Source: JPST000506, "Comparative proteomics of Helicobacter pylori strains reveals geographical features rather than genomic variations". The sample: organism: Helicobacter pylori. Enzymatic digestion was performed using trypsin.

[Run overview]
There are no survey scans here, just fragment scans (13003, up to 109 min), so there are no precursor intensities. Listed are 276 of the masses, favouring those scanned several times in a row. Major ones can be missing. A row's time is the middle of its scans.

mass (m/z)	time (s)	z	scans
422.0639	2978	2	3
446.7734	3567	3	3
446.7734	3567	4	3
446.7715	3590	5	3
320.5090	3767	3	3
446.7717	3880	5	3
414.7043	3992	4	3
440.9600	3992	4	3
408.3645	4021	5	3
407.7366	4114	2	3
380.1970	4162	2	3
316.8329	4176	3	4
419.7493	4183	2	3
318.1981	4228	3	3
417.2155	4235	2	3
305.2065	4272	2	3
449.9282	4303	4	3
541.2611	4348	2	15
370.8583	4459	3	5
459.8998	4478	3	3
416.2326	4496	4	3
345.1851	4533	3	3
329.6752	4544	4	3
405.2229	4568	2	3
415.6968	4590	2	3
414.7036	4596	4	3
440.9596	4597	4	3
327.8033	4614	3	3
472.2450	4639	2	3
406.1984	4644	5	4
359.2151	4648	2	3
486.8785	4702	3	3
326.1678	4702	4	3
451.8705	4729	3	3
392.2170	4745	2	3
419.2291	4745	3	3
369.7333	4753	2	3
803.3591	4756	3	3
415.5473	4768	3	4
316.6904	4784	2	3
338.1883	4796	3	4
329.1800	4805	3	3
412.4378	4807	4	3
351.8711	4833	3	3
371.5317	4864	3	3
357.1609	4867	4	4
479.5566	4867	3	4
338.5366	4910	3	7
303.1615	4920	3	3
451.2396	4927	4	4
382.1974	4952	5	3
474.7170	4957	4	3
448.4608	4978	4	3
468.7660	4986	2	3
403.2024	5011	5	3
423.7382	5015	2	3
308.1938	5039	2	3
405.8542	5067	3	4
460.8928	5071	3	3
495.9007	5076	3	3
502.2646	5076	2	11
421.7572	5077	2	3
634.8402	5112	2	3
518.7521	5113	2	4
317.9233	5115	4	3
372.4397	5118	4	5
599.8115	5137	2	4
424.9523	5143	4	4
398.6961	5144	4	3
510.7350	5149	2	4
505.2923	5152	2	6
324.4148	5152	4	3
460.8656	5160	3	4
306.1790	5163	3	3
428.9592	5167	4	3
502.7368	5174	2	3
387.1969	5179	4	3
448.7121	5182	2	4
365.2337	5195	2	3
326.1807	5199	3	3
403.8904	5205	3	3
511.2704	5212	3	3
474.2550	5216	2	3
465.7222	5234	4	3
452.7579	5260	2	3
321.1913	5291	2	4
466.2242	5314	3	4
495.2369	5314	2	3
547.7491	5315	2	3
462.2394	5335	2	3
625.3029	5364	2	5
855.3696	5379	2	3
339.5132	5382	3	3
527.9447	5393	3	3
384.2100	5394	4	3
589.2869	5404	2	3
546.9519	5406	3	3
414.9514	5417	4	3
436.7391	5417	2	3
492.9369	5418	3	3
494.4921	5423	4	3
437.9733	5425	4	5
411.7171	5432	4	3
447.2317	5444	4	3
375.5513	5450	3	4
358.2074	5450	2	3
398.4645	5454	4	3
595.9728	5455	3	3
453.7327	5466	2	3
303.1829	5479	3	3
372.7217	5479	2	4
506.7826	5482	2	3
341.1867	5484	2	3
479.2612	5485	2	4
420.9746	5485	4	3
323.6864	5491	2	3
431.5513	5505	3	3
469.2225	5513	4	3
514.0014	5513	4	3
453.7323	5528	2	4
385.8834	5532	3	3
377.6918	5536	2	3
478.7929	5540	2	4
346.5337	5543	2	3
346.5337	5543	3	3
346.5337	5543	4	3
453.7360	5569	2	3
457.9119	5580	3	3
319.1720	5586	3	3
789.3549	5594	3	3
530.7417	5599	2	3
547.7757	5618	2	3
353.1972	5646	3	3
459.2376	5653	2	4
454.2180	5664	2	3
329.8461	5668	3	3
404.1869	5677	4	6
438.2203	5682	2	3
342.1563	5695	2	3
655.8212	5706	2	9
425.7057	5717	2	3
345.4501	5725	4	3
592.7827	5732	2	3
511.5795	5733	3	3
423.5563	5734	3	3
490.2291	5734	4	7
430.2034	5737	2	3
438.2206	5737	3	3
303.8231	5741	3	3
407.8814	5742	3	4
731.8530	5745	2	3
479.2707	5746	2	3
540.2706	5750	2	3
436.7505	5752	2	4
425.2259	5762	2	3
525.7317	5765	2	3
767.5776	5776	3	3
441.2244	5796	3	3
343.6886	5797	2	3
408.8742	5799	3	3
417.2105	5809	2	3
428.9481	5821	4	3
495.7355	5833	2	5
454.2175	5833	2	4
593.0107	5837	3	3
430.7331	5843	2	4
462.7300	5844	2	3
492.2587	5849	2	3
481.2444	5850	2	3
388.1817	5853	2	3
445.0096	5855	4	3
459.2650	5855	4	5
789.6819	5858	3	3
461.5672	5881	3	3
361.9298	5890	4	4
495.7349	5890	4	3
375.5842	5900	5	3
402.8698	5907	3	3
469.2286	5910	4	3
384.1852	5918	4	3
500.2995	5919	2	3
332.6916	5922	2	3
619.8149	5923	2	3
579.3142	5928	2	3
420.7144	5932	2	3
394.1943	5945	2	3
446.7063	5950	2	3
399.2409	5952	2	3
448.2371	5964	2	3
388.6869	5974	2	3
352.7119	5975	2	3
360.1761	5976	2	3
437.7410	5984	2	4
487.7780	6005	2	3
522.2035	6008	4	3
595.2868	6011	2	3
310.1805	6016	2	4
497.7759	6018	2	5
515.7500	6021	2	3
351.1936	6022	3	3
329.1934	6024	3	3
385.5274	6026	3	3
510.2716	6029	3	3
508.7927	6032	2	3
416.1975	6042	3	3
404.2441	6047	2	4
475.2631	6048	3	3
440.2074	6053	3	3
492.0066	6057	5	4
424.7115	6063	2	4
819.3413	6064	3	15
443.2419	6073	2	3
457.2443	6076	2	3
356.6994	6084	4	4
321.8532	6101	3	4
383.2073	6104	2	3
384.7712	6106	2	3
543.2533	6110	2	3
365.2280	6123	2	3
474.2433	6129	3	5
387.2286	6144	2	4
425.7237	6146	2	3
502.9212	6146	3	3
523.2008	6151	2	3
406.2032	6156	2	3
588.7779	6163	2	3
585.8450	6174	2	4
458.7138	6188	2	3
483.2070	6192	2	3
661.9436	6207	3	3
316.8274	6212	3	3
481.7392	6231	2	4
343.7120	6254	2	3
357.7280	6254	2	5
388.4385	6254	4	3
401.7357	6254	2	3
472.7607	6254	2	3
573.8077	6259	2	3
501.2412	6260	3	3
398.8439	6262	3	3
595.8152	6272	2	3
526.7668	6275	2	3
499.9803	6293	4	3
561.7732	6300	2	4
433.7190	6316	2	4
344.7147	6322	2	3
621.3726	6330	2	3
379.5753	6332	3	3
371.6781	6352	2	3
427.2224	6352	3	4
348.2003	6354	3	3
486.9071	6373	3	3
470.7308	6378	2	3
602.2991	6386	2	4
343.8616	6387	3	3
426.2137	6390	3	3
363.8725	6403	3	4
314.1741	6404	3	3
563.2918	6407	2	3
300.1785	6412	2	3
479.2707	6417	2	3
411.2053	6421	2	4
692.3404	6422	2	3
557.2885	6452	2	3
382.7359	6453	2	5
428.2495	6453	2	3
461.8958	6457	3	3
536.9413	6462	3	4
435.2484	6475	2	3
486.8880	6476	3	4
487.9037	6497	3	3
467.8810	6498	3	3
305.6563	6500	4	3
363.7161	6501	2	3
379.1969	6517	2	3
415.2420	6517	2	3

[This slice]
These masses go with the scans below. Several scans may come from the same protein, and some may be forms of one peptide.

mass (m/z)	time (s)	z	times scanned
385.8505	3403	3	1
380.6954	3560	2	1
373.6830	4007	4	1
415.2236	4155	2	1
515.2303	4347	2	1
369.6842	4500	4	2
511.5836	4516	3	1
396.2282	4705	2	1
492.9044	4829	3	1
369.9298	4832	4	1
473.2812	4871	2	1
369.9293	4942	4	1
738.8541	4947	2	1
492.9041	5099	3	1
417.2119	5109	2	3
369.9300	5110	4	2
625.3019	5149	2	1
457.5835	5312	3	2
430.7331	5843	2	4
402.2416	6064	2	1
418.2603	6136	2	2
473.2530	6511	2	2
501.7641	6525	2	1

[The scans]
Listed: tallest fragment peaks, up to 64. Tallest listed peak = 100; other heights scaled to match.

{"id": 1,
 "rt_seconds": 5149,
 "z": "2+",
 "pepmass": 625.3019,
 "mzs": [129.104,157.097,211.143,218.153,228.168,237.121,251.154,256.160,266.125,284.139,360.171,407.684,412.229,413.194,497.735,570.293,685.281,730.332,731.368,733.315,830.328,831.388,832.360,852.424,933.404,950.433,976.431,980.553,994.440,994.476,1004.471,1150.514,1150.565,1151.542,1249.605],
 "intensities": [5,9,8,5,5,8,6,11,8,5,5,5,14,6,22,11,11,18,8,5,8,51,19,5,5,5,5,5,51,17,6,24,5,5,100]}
ID: VGVYTC[Carbamidomethyl]GTH[Carbamidomethyl]AK [fairly confident, 90%]
Source protein: a variant or close relative of Cytosol aminopeptidase (pepA, O25294)
Annotated peaks: 218.15 [y2], 412.23 [y3], 570.29 [y5], 730.33 [y6], 831.39 [y7], 994.44 [y8], 1150.51 [y10], 157.10 [b2], 407.68 [y7-NH3++], 976.43 [y8-H2O], 129.10 [a2], 228.17 [a3], 1249.61 [prec], 266.13 [internal H[Carbamidomethyl]A]

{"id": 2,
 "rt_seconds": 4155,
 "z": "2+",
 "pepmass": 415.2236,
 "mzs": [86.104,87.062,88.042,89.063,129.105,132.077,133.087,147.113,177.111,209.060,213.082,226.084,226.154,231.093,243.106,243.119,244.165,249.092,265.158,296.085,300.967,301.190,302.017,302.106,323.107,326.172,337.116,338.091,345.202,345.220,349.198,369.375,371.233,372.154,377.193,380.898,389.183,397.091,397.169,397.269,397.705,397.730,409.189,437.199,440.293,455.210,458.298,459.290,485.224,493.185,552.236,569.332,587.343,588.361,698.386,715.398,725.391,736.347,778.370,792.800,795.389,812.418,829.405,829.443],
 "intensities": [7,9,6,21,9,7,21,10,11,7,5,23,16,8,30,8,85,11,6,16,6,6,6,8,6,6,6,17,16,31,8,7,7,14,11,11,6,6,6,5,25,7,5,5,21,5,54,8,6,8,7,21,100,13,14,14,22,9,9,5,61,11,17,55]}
ID: NQEITPK [confident, 99%]
Source protein: NADPH flavin oxidoreductase (frxA, V5SID4)
Annotated peaks: 147.11 [y1], 244.17 [y2], 345.22 [y3], 458.30 [y4], 587.34 [y5], 715.40 [y6], 243.11 [b2], 372.15 [b3], 226.15 [y2-H2O], 440.29 [y4-H2O], 569.33 [y5-H2O], 698.39 [y6-NH3], 349.20 [y6-H2O++], 226.08 [b2-NH3], 829.44 [prec]

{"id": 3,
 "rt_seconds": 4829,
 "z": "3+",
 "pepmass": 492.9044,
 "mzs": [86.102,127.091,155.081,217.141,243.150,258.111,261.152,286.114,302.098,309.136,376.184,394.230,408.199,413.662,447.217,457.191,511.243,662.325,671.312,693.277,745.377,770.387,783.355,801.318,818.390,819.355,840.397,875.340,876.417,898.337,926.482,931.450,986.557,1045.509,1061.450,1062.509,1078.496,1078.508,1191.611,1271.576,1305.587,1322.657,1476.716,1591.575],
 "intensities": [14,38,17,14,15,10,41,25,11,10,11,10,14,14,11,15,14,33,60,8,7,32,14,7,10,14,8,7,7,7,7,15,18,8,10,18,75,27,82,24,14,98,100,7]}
ID: GPMIGNHVSHAN[Deamidated]NK [fairly confident, 95%]
Source protein: Large ribosomal subunit protein bL28 (rpmB, P66142)
Annotated peaks: 261.15 [y2], 376.18 [y3], 447.22 [y4], 671.31 [y6], 770.39 [y7], 511.24 [y9++], 1078.51 [y10], 155.08 [b2], 1305.59 [y12-NH3], 876.42 [b9-NH3], 408.20 [internal GNHV]

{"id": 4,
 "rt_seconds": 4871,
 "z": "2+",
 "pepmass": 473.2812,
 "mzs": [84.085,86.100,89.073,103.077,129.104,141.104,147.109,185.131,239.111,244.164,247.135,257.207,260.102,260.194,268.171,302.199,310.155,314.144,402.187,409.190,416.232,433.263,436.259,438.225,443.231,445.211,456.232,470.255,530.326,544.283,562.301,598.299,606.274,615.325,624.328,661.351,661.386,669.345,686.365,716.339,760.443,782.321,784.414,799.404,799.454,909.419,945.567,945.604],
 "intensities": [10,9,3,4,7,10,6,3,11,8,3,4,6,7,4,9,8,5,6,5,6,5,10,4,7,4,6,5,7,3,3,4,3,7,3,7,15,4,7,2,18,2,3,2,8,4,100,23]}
ID: [Carbamidomethyl]-KVMQAALK [leaning, 65%]; alternatively K[Carbamidomethyl]VMQAALK [doubtful, 25%]
These differ only in where the modification sits.
Source protein: Small ribosomal subunit protein uS3 (rpsC, P56010)
Annotated peaks for the leading candidate: 260.19 [y2], 530.33 [y5], 760.44 [y7], 416.23 [b3], 544.28 [b4], 615.33 [b5], 686.37 [b6], 799.45 [b7], 129.10 [y1-H2O], 598.30 [b5-NH3], 669.35 [b6-NH3]

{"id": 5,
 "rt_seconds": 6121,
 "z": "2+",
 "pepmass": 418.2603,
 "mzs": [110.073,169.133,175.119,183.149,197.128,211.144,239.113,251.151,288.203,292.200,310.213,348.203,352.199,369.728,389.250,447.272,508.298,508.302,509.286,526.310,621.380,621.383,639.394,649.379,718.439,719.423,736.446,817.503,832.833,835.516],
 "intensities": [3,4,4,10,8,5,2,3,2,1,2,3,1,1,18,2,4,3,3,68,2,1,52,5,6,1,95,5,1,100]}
ID: VPLHTLR [confident, 99%]
Source protein: Small ribosomal subunit protein uS3 (rpsC, P56010)
Annotated peaks: 175.12 [y1], 288.20 [y2], 389.25 [y3], 526.31 [y4], 639.39 [y5], 736.45 [y6], 197.13 [b2], 310.21 [b3], 447.27 [b4], 508.30 [y4-H2O], 509.29 [y4-NH3], 621.38 [y5-H2O], 718.44 [y6-H2O], 719.42 [y6-NH3], 292.20 [b3-H2O], 169.13 [a2], 835.52 [prec], 183.15 [internal PL-CO], 211.14 [internal PL], 239.11 [internal HT], 251.15 [internal LH], 348.20 [internal PLH], 352.20 [internal LHT], 110.07 [immonium H]

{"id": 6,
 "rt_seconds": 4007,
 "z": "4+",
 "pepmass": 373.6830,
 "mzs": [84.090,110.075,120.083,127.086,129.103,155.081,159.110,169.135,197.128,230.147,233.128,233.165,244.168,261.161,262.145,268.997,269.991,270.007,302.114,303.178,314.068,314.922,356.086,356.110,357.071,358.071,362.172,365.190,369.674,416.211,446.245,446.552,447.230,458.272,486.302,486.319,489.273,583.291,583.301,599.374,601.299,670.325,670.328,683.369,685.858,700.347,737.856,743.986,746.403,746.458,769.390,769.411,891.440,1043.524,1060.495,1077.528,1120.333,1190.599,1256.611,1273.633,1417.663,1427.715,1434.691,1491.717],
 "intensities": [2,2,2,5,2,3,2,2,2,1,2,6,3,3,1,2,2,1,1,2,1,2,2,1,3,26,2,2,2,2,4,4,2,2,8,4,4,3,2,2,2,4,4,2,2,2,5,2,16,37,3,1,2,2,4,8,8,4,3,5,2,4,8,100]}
ID: GPM[Oxidation]IGNHVSHANNK [fairly confident, 90%]
Source protein: Large ribosomal subunit protein bL28 (rpmB, P66142)
Annotated peaks: 446.25 [y4], 583.29 [y5], 670.33 [y6], 769.39 [y7], 1077.53 [y10], 1190.60 [y11], 446.55 [y12+++], 1434.69 [y13], 155.08 [b2], 302.11 [b3], 362.17 [b7++], 129.10 [y1-H2O], 1060.50 [y10-NH3], 1273.63 [y12-CH4SO], 1417.66 [y13-NH3], 127.09 [a2], 1491.72 [prec]

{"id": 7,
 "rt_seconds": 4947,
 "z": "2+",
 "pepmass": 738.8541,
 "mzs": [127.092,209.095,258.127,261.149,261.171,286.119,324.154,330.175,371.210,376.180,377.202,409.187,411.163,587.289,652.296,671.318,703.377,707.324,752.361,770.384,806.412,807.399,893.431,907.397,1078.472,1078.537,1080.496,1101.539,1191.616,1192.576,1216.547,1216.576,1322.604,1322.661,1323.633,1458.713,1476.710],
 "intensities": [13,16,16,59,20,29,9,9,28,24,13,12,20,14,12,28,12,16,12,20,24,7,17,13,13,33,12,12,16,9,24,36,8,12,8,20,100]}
The same neutral mass as scan 3, at another charge, but 2 min later. The peaks in common include that scan's y3, y6 and y7.
ID: GPMIGNHVSHAN[Deamidated]NK [tentative, 60%]; alternatively GPMIGNHVSHANN[Deamidated]K [doubtful, 30%]
These differ only in where the modification sits.
Source protein: Large ribosomal subunit protein bL28 (rpmB, P66142)
Annotated peaks for the leading candidate: 376.18 [y3], 671.32 [y6], 770.38 [y7], 1322.60 [y12], 286.12 [b3], 707.32 [b7], 806.41 [b8], 893.43 [b9], 1101.54 [b11], 1216.55 [b12], 752.36 [y7-H2O], 587.29 [y11-H2O++], 258.13 [a3], 411.16 [internal SHAN[Deamidated]]

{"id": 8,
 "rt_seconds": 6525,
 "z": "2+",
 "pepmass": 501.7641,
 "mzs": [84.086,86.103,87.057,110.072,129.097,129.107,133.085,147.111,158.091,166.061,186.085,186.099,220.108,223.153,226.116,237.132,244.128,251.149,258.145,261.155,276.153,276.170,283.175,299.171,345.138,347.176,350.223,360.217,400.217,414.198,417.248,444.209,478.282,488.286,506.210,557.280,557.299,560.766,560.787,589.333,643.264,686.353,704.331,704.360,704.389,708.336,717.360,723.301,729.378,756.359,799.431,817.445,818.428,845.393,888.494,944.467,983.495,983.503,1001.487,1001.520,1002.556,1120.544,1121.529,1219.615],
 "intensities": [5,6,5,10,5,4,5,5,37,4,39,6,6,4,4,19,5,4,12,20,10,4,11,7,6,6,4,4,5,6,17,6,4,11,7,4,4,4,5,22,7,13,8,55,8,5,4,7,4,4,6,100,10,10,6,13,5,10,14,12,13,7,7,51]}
ID: [Carbamidomethyl]-GALDTAGVNK [fairly confident, 85%]
Source protein: Small ribosomal subunit protein uS12 (rpsL, P0A0X4)
Annotated peaks: 147.11 [y1], 261.16 [y2], 360.22 [y3], 417.25 [y4], 488.29 [y5], 589.33 [y6], 704.36 [y7], 817.45 [y8], 888.49 [y9], 186.09 [b2], 299.17 [b3], 414.20 [b4], 244.13 [y2-NH3], 400.22 [y4-NH3], 686.35 [y7-H2O], 799.43 [y8-H2O], 87.06 [a1], 158.09 [a2]

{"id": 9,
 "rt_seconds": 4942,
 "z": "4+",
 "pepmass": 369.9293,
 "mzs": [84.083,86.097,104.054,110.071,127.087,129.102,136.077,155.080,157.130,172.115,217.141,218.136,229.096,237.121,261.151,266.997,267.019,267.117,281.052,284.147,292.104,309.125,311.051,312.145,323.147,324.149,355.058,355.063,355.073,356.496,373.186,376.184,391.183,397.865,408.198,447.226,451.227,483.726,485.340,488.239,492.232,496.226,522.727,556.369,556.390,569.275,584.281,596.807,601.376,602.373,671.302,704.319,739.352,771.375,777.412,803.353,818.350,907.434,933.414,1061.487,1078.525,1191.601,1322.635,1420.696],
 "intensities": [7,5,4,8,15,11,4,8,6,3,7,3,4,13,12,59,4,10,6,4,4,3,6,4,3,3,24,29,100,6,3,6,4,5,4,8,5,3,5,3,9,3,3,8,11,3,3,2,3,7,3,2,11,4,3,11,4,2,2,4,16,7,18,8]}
The same neutral mass as scan 3, at another charge, but 2 min later. The peaks in common include scan 3's b2, y2, y3, y4 and y6.
ID: GPMIGNHVSHAN[Deamidated]NK [leaning, 80%]; alternatively GPMIGNHVSHANN[Deamidated]K [doubtful, 15%]
These differ only in where the modification sits.
Source protein: Large ribosomal subunit protein bL28 (rpmB, P66142)
Annotated peaks for the leading candidate: 261.15 [y2], 376.18 [y3], 447.23 [y4], 584.28 [y5], 671.30 [y6], 907.43 [y8], 1191.60 [y11], 397.87 [y11+++], 1322.64 [y12], 155.08 [b2], 129.10 [y1-H2O], 1061.49 [y10-NH3], 127.09 [a2], 86.10 [immonium L/I], 104.05 [immonium M], 110.07 [immonium H]

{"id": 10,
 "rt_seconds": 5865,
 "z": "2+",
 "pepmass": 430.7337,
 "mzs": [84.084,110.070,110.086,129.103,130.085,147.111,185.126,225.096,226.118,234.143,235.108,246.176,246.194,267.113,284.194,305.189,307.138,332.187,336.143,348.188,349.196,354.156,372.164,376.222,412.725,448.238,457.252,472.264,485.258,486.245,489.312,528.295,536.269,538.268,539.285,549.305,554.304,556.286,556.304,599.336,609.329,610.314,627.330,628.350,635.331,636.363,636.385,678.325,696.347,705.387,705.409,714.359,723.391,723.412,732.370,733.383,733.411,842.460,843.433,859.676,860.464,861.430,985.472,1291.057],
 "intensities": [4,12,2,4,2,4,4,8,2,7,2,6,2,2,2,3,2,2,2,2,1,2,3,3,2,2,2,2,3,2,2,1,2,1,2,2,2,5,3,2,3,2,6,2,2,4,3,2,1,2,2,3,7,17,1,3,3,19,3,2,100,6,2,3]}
ID: HSFLAASK [confident, 99%]
Source protein: Transcriptional regulatory protein FlgR (flgR, O25408)
Annotated peaks: 147.11 [y1], 234.14 [y2], 376.22 [y4], 489.31 [y5], 636.36 [y6], 723.41 [y7], 225.10 [b2], 372.16 [b3], 485.26 [b4], 556.29 [b5], 627.33 [b6], 714.36 [b7], 129.10 [y1-H2O], 130.09 [y1-NH3], 705.39 [y7-H2O], 354.16 [b3-H2O], 538.27 [b5-H2O], 696.35 [b7-H2O], 457.25 [a4], 528.30 [a5], 860.46 [prec], 110.07 [immonium H]

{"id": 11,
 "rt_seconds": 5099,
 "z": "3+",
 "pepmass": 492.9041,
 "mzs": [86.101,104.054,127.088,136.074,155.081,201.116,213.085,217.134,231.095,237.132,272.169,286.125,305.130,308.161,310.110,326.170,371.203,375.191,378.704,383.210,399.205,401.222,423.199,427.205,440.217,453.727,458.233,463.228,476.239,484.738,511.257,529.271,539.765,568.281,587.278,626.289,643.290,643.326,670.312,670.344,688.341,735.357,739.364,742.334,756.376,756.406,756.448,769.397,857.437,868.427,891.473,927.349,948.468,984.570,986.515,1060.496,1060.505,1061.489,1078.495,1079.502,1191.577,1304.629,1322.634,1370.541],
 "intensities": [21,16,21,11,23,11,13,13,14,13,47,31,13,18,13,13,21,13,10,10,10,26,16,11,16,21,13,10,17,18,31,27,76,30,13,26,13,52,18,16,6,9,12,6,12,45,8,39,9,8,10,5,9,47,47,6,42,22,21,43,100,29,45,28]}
ID: unknown

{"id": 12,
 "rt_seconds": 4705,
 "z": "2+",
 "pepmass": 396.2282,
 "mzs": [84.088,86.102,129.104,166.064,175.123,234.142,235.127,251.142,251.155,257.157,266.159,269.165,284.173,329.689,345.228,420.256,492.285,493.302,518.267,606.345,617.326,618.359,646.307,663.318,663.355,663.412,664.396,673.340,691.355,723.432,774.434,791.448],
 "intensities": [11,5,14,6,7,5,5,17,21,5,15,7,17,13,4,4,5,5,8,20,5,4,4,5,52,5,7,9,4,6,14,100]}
ID: KGNFAVR [confident, 99%]
Source protein: a variant or close relative of Methyl-accepting chemotaxis protein (F7209_00880, A0ABD6HHP7)
Annotated peaks: 345.23 [y3], 492.29 [y4], 606.35 [y5], 663.36 [y6], 518.27 [b5], 257.16 [y2-NH3], 791.45 [prec]

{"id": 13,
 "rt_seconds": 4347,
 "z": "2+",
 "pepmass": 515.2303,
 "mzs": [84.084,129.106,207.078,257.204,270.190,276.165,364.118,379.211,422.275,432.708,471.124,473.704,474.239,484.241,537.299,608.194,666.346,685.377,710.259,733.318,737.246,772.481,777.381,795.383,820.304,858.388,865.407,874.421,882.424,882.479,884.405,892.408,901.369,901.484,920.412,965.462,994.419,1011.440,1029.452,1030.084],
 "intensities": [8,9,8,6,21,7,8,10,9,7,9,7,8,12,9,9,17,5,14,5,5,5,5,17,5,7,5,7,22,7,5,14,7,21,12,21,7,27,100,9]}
ID: M[Oxidation]SEEDFKK [confident, 99%]
Source protein: DUF1104 domain-containing protein (HG562_03345, A0A377RZQ2)
Annotated peaks: 422.28 [y3], 537.30 [y4], 666.35 [y5], 795.38 [y6], 882.42 [y7], 364.12 [b3], 608.19 [b5], 777.38 [y6-H2O], 865.41 [y7-NH3], 432.71 [y7-H2O++], 737.25 [b6-H2O], 207.08 [a2], 1029.45 [prec]

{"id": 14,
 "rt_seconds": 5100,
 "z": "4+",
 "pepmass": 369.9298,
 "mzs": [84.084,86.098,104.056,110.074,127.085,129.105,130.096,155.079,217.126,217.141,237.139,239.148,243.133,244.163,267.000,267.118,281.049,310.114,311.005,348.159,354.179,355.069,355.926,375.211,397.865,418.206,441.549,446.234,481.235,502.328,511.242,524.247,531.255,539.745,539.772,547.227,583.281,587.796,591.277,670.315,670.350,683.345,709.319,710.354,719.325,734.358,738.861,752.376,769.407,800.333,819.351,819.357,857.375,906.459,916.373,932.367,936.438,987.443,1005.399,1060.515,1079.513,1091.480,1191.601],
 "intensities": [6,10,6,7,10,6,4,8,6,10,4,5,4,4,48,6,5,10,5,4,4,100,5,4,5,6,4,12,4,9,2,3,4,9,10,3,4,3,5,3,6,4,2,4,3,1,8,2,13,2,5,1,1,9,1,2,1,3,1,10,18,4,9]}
Relative to scan 6, this peptide measures about 15.01 Da lighter. Recurring here: scan 6's b2, y4, y6 and y7. Moved by the same mass, divided by the ion's charge: scan 6's y12+++ to 441.55.
ID: GPMIGN[Deamidated]HVSHANNK [fairly confident, 95%]
Source protein: Large ribosomal subunit protein bL28 (rpmB, P66142)
Annotated peaks: 446.23 [y4], 670.32 [y6], 769.41 [y7], 906.46 [y8], 511.24 [y9++], 539.75 [y10++], 1191.60 [y11], 397.87 [y11+++], 441.55 [y12+++], 710.35 [y13++], 155.08 [b2], 752.38 [y7-NH3], 127.09 [a2], 310.11 [internal GN[Deamidated]H], 86.10 [immonium L/I], 110.07 [immonium H]

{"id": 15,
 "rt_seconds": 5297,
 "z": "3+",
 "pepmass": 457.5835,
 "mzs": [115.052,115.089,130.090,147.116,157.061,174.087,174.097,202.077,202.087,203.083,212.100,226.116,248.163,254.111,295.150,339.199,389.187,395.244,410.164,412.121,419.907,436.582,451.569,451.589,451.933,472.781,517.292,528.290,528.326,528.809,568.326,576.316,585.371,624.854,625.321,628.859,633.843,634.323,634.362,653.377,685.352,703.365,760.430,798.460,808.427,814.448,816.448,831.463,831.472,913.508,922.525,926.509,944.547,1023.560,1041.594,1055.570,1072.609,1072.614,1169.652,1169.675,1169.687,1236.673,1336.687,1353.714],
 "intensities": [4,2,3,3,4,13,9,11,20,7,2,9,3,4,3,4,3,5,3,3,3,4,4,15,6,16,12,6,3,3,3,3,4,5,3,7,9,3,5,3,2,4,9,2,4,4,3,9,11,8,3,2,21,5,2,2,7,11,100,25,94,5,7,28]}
ID: NSPQLASRPTATK [confident, 99%]
Source protein: Adhesin (alpB, A0PAR7)
Annotated peaks: 248.16 [y2], 517.29 [y5], 760.43 [y7], 831.47 [y8], 944.55 [y9], 472.78 [y9++], 1072.61 [y10], 1169.65 [y11], 628.86 [y12++], 814.45 [y8-NH3], 1055.57 [y10-NH3], 528.29 [y10-NH3++], 410.16 [b4-NH3], 174.09 [a2], 451.59 [prec-H2O+++], 339.20 [internal PQL]

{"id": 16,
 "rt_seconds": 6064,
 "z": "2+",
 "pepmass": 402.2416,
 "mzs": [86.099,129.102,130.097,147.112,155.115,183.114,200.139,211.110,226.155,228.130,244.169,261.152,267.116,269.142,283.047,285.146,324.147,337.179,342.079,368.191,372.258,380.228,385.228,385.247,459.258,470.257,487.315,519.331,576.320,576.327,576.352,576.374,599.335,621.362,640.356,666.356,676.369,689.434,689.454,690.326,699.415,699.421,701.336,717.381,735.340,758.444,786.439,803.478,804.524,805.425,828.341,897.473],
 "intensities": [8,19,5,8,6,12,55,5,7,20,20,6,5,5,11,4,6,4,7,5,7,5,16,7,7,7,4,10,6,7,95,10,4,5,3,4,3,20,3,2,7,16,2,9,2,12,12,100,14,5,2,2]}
ID: NLGFKPK [confident, 99%]
Source protein: Alanine--tRNA ligase (alaS, Q9ZJY5)
Annotated peaks: 147.11 [y1], 244.17 [y2], 372.26 [y3], 519.33 [y4], 576.35 [y5], 689.43 [y6], 228.13 [b2], 129.10 [y1-H2O], 226.16 [y2-H2O], 211.11 [b2-NH3], 640.36 [b6-NH3], 200.14 [a2], 803.48 [prec], 86.10 [immonium L/I]

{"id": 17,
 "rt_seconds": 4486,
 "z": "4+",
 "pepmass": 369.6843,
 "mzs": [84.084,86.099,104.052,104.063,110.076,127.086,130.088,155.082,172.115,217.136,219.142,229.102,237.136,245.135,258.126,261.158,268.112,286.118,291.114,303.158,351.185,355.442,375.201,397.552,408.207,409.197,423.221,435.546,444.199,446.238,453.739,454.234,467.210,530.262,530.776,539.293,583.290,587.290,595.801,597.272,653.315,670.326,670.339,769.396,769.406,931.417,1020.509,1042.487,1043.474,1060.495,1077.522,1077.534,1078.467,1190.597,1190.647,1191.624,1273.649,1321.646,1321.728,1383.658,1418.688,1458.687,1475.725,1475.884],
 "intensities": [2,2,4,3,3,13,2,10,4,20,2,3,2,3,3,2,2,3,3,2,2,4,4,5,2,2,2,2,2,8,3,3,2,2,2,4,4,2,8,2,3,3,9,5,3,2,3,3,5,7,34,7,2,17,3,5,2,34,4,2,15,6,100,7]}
Compared with scan 14, the neutral mass is about 0.98 Da lighter. Recurring here: scan 14's b2, y4, y6 and y7. Moved by the same mass: that scan's y11 to 1190.60.
ID: GPMIGNHVSHANNK [confident, 99%]
Source protein: Large ribosomal subunit protein bL28 (rpmB, P66142)
Annotated peaks: 261.16 [y2], 375.20 [y3], 446.24 [y4], 583.29 [y5], 670.33 [y6], 769.40 [y7], 453.74 [y8++], 1020.51 [y9], 1077.52 [y10], 1190.60 [y11], 595.80 [y11++], 1321.65 [y12], 1418.69 [y13], 155.08 [b2], 286.12 [b3], 130.09 [y1-NH3], 1060.50 [y10-NH3], 530.26 [y10-H2O++], 587.29 [y11-NH3++], 268.11 [b3-H2O], 127.09 [a2], 258.13 [a3], 1475.73 [prec], 229.10 [internal PM], 237.14 [internal HV], 104.05 [immonium M]

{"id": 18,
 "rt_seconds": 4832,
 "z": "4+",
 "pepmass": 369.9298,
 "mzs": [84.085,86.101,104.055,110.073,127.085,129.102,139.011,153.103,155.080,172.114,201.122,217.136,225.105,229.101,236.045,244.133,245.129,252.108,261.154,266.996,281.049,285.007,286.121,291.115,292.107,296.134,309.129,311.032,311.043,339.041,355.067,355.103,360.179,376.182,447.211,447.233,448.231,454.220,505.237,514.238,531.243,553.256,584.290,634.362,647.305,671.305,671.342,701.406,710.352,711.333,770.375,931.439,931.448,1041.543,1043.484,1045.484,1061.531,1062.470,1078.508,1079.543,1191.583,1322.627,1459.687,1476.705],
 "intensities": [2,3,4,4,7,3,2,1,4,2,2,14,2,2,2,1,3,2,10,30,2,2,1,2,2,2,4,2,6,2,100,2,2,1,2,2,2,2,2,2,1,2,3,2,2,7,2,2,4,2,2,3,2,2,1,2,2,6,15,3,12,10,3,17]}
The same precursor as scan 14, but 4 min earlier. A modification may sit on another residue here, which would move the fragments between the two sites. Shared peaks include scan 14's b2, y11 and y13++.
ID: GPMIGNHVSHAN[Deamidated]NK [fairly confident, 95%]
Source protein: Large ribosomal subunit protein bL28 (rpmB, P66142)
Annotated peaks: 261.15 [y2], 376.18 [y3], 447.21 [y4], 584.29 [y5], 671.31 [y6], 770.38 [y7], 454.22 [y8++], 1078.51 [y10], 360.18 [y10+++], 1191.58 [y11], 1322.63 [y12], 710.35 [y13++], 155.08 [b2], 286.12 [b3], 129.10 [y1-H2O], 244.13 [y2-NH3], 531.24 [y10-NH3++], 127.09 [a2], 1476.71 [prec], 296.13 [internal SHA], 309.13 [internal GNH], 104.06 [immonium M], 110.07 [immonium H]

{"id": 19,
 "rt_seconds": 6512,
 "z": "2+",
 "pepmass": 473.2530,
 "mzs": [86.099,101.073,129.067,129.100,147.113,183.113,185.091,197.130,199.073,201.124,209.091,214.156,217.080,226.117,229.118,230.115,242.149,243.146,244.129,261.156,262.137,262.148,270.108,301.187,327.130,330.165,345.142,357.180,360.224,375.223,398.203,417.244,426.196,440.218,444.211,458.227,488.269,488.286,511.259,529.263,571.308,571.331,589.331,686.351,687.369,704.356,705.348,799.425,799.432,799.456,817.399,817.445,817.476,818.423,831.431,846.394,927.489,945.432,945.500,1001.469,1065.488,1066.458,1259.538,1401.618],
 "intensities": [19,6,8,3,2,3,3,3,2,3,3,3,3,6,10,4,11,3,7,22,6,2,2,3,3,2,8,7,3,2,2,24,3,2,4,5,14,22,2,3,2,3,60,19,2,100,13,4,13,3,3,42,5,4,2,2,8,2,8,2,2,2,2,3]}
Against scan 8, this peptide measures about 57.02 Da lighter. Shared peaks include that scan's y1, y2, y3, y4, y5, y6, y7 and y8. Shifted by that mass: that scan's b2 to 129.07, b3 to 242.15, b4 to 357.18.
ID: GALDTAGVNK [confident, 99%]
Source protein: Small ribosomal subunit protein uS12 (rpsL, P0A0X4)
Annotated peaks: 147.11 [y1], 261.16 [y2], 360.22 [y3], 417.24 [y4], 488.29 [y5], 589.33 [y6], 704.36 [y7], 817.45 [y8], 129.07 [b2], 242.15 [b3], 357.18 [b4], 458.23 [b5], 529.26 [b6], 243.15 [y2-H2O], 244.13 [y2-NH3], 571.33 [y6-H2O], 686.35 [y7-H2O], 799.43 [y8-H2O], 440.22 [b5-H2O], 511.26 [b6-H2O], 214.16 [a3], 945.50 [prec], 201.12 [internal LD-CO], 229.12 [internal LD], 230.12 [internal TAG], 330.17 [internal LDT], 345.14 [internal DTAG], 86.10 [immonium L/I]

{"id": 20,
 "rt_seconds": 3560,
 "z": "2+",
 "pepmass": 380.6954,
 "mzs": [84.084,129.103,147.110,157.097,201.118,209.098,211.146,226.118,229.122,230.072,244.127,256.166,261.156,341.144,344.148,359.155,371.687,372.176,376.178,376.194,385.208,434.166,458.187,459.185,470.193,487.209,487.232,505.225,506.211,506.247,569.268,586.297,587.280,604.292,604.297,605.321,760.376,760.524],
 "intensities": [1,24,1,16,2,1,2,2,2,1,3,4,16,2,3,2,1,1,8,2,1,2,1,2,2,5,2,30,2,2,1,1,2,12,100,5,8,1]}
ID: GVVEDNK [confident, 99%]
Source protein: Large ribosomal subunit protein uL4 (rplD, P56032)
Annotated peaks: 147.11 [y1], 261.16 [y2], 376.18 [y3], 505.23 [y4], 604.29 [y5], 157.10 [b2], 256.17 [b3], 385.21 [b4], 244.13 [y2-NH3], 359.16 [y3-NH3], 487.21 [y4-H2O], 129.10 [a2], 371.69 [prec-H2O++], 372.18 [prec-NH3++], 458.19 [internal VEDN]

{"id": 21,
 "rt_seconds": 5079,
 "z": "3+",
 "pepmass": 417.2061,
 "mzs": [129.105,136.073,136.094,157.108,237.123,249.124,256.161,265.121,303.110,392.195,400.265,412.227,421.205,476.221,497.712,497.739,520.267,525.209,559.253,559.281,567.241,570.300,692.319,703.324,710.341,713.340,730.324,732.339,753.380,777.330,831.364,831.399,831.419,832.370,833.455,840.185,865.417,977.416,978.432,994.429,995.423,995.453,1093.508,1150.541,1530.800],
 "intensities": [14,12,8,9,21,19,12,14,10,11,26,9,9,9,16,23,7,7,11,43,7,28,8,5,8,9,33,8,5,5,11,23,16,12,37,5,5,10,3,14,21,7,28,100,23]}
ID: VGVYTC[Carbamidomethyl]GTH[Carbamidomethyl]AK [tentative, 40%]
Source protein: a variant or close relative of Cytosol aminopeptidase (pepA, O25294), if the peptide is right
Annotated peaks: 412.23 [y3], 570.30 [y5], 730.32 [y6], 831.36 [y7], 994.43 [y8], 497.71 [y8++], 1093.51 [y9], 1150.54 [y10], 256.16 [b3], 520.27 [b5], 977.42 [y8-NH3], 567.24 [y10-NH3++], 421.21 [internal GVYT], 136.07 [immonium Y], 832.37 [y7 iso1]

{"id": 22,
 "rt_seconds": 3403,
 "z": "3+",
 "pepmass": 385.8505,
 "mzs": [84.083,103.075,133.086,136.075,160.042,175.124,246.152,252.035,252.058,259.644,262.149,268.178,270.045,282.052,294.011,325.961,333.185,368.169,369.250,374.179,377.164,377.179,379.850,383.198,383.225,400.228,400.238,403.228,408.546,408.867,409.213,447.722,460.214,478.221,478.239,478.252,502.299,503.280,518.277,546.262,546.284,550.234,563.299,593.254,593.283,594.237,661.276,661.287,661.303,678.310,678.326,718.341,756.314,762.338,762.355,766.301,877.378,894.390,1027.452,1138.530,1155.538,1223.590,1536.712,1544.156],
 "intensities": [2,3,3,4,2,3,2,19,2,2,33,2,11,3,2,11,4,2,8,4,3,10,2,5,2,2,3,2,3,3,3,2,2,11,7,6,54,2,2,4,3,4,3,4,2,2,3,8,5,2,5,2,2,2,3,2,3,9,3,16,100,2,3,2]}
ID: KRDYDTDSR [confident, 99%]
Source protein: NADPH flavin oxidoreductase (frxA, V5SID4)
Annotated peaks: 262.15 [y2], 377.18 [y3], 478.22 [y4], 593.25 [y5], 756.31 [y6], 1027.45 [y8], 400.23 [b3], 563.30 [b4], 678.33 [b5], 894.39 [b7], 460.21 [y4-H2O], 268.18 [b2-NH3], 383.20 [b3-NH3], 546.26 [b4-NH3], 661.29 [b5-NH3], 762.34 [b6-NH3], 877.38 [b7-NH3], 379.85 [prec-H2O+++], 1155.54 [prec], 136.08 [immonium Y]

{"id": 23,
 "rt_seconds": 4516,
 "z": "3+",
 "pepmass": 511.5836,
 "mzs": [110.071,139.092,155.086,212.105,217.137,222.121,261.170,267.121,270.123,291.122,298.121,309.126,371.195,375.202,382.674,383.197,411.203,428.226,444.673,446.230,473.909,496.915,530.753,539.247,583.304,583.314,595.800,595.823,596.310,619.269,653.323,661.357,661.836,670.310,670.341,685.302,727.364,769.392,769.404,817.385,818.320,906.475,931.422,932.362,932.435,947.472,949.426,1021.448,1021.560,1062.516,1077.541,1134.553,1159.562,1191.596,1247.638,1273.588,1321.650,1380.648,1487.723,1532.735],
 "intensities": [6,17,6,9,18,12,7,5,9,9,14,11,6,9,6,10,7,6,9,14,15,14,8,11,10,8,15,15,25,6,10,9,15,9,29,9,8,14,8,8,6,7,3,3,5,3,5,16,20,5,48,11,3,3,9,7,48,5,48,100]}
ID: [Carbamidomethyl]-GPMIGNHVSHANNK [doubtful, 35%]
Source protein: Large ribosomal subunit protein bL28 (rpmB, P66142), if the peptide is right
Annotated peaks: 375.20 [y3], 446.23 [y4], 583.30 [y5], 769.39 [y7], 595.80 [y11++], 1321.65 [y12], 212.11 [b2], 382.67 [b7++], 428.23 [y4-H2O], 530.75 [y10-NH3++], 932.44 [b9-H2O], 685.30 [b13-NH3++], 1532.74 [prec], 110.07 [immonium H]

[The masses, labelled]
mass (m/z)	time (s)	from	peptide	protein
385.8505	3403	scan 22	KRDYDTDSR	frxA
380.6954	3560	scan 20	GVVEDNK	rplD
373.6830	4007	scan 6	GPM[Oxidation]IGNHVSHANNK	rpmB
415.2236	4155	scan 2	NQEITPK	frxA
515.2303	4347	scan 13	M[Oxidation]SEEDFKK	DUF1104 domain-containing protein (A0A377RZQ2)
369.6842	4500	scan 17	GPMIGNHVSHANNK	rpmB
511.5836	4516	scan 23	[Carbamidomethyl]-GPMIGNHVSHANNK (only a guess)	rpmB, if the peptide is right
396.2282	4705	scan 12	KGNFAVR	a variant or close relative of Methyl-accepting chemotaxis protein (A0ABD6HHP7)
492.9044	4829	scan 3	GPMIGNHVSHAN[Deamidated]NK	rpmB
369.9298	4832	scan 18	GPMIGNHVSHAN[Deamidated]NK	rpmB
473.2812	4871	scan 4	[Carbamidomethyl]-KVMQAALK (site uncertain)	rpsC
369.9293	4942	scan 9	GPMIGNHVSHAN[Deamidated]NK (site uncertain)	rpmB
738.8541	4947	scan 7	GPMIGNHVSHAN[Deamidated]NK (site uncertain)	rpmB
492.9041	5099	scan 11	unlabelled	-
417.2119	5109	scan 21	VGVYTC[Carbamidomethyl]GTH[Carbamidomethyl]AK (only a guess)	a variant or close relative of pepA, if the peptide is right
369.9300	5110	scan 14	GPMIGN[Deamidated]HVSHANNK	rpmB
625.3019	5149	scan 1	VGVYTC[Carbamidomethyl]GTH[Carbamidomethyl]AK	a variant or close relative of pepA
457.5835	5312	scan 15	NSPQLASRPTATK	alpB
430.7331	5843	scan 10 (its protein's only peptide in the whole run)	HSFLAASK	flgR (rests on one peptide)
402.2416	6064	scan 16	NLGFKPK	alaS
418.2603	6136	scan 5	VPLHTLR	rpsC
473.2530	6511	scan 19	GALDTAGVNK	rpsL
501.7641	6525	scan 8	[Carbamidomethyl]-GALDTAGVNK	rpsL

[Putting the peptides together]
- Scans 2 and 22: 2 peptides of NADPH flavin oxidoreductase (frxA, V5SID4). These scans cover residues 105-113 and 199-205 of its 218 residues.
- Scans 4 and 5: 2 peptides of Small ribosomal subunit protein uS3 (rpsC, P56010). These scans cover residues 136-143 and 173-179 of its 234 residues.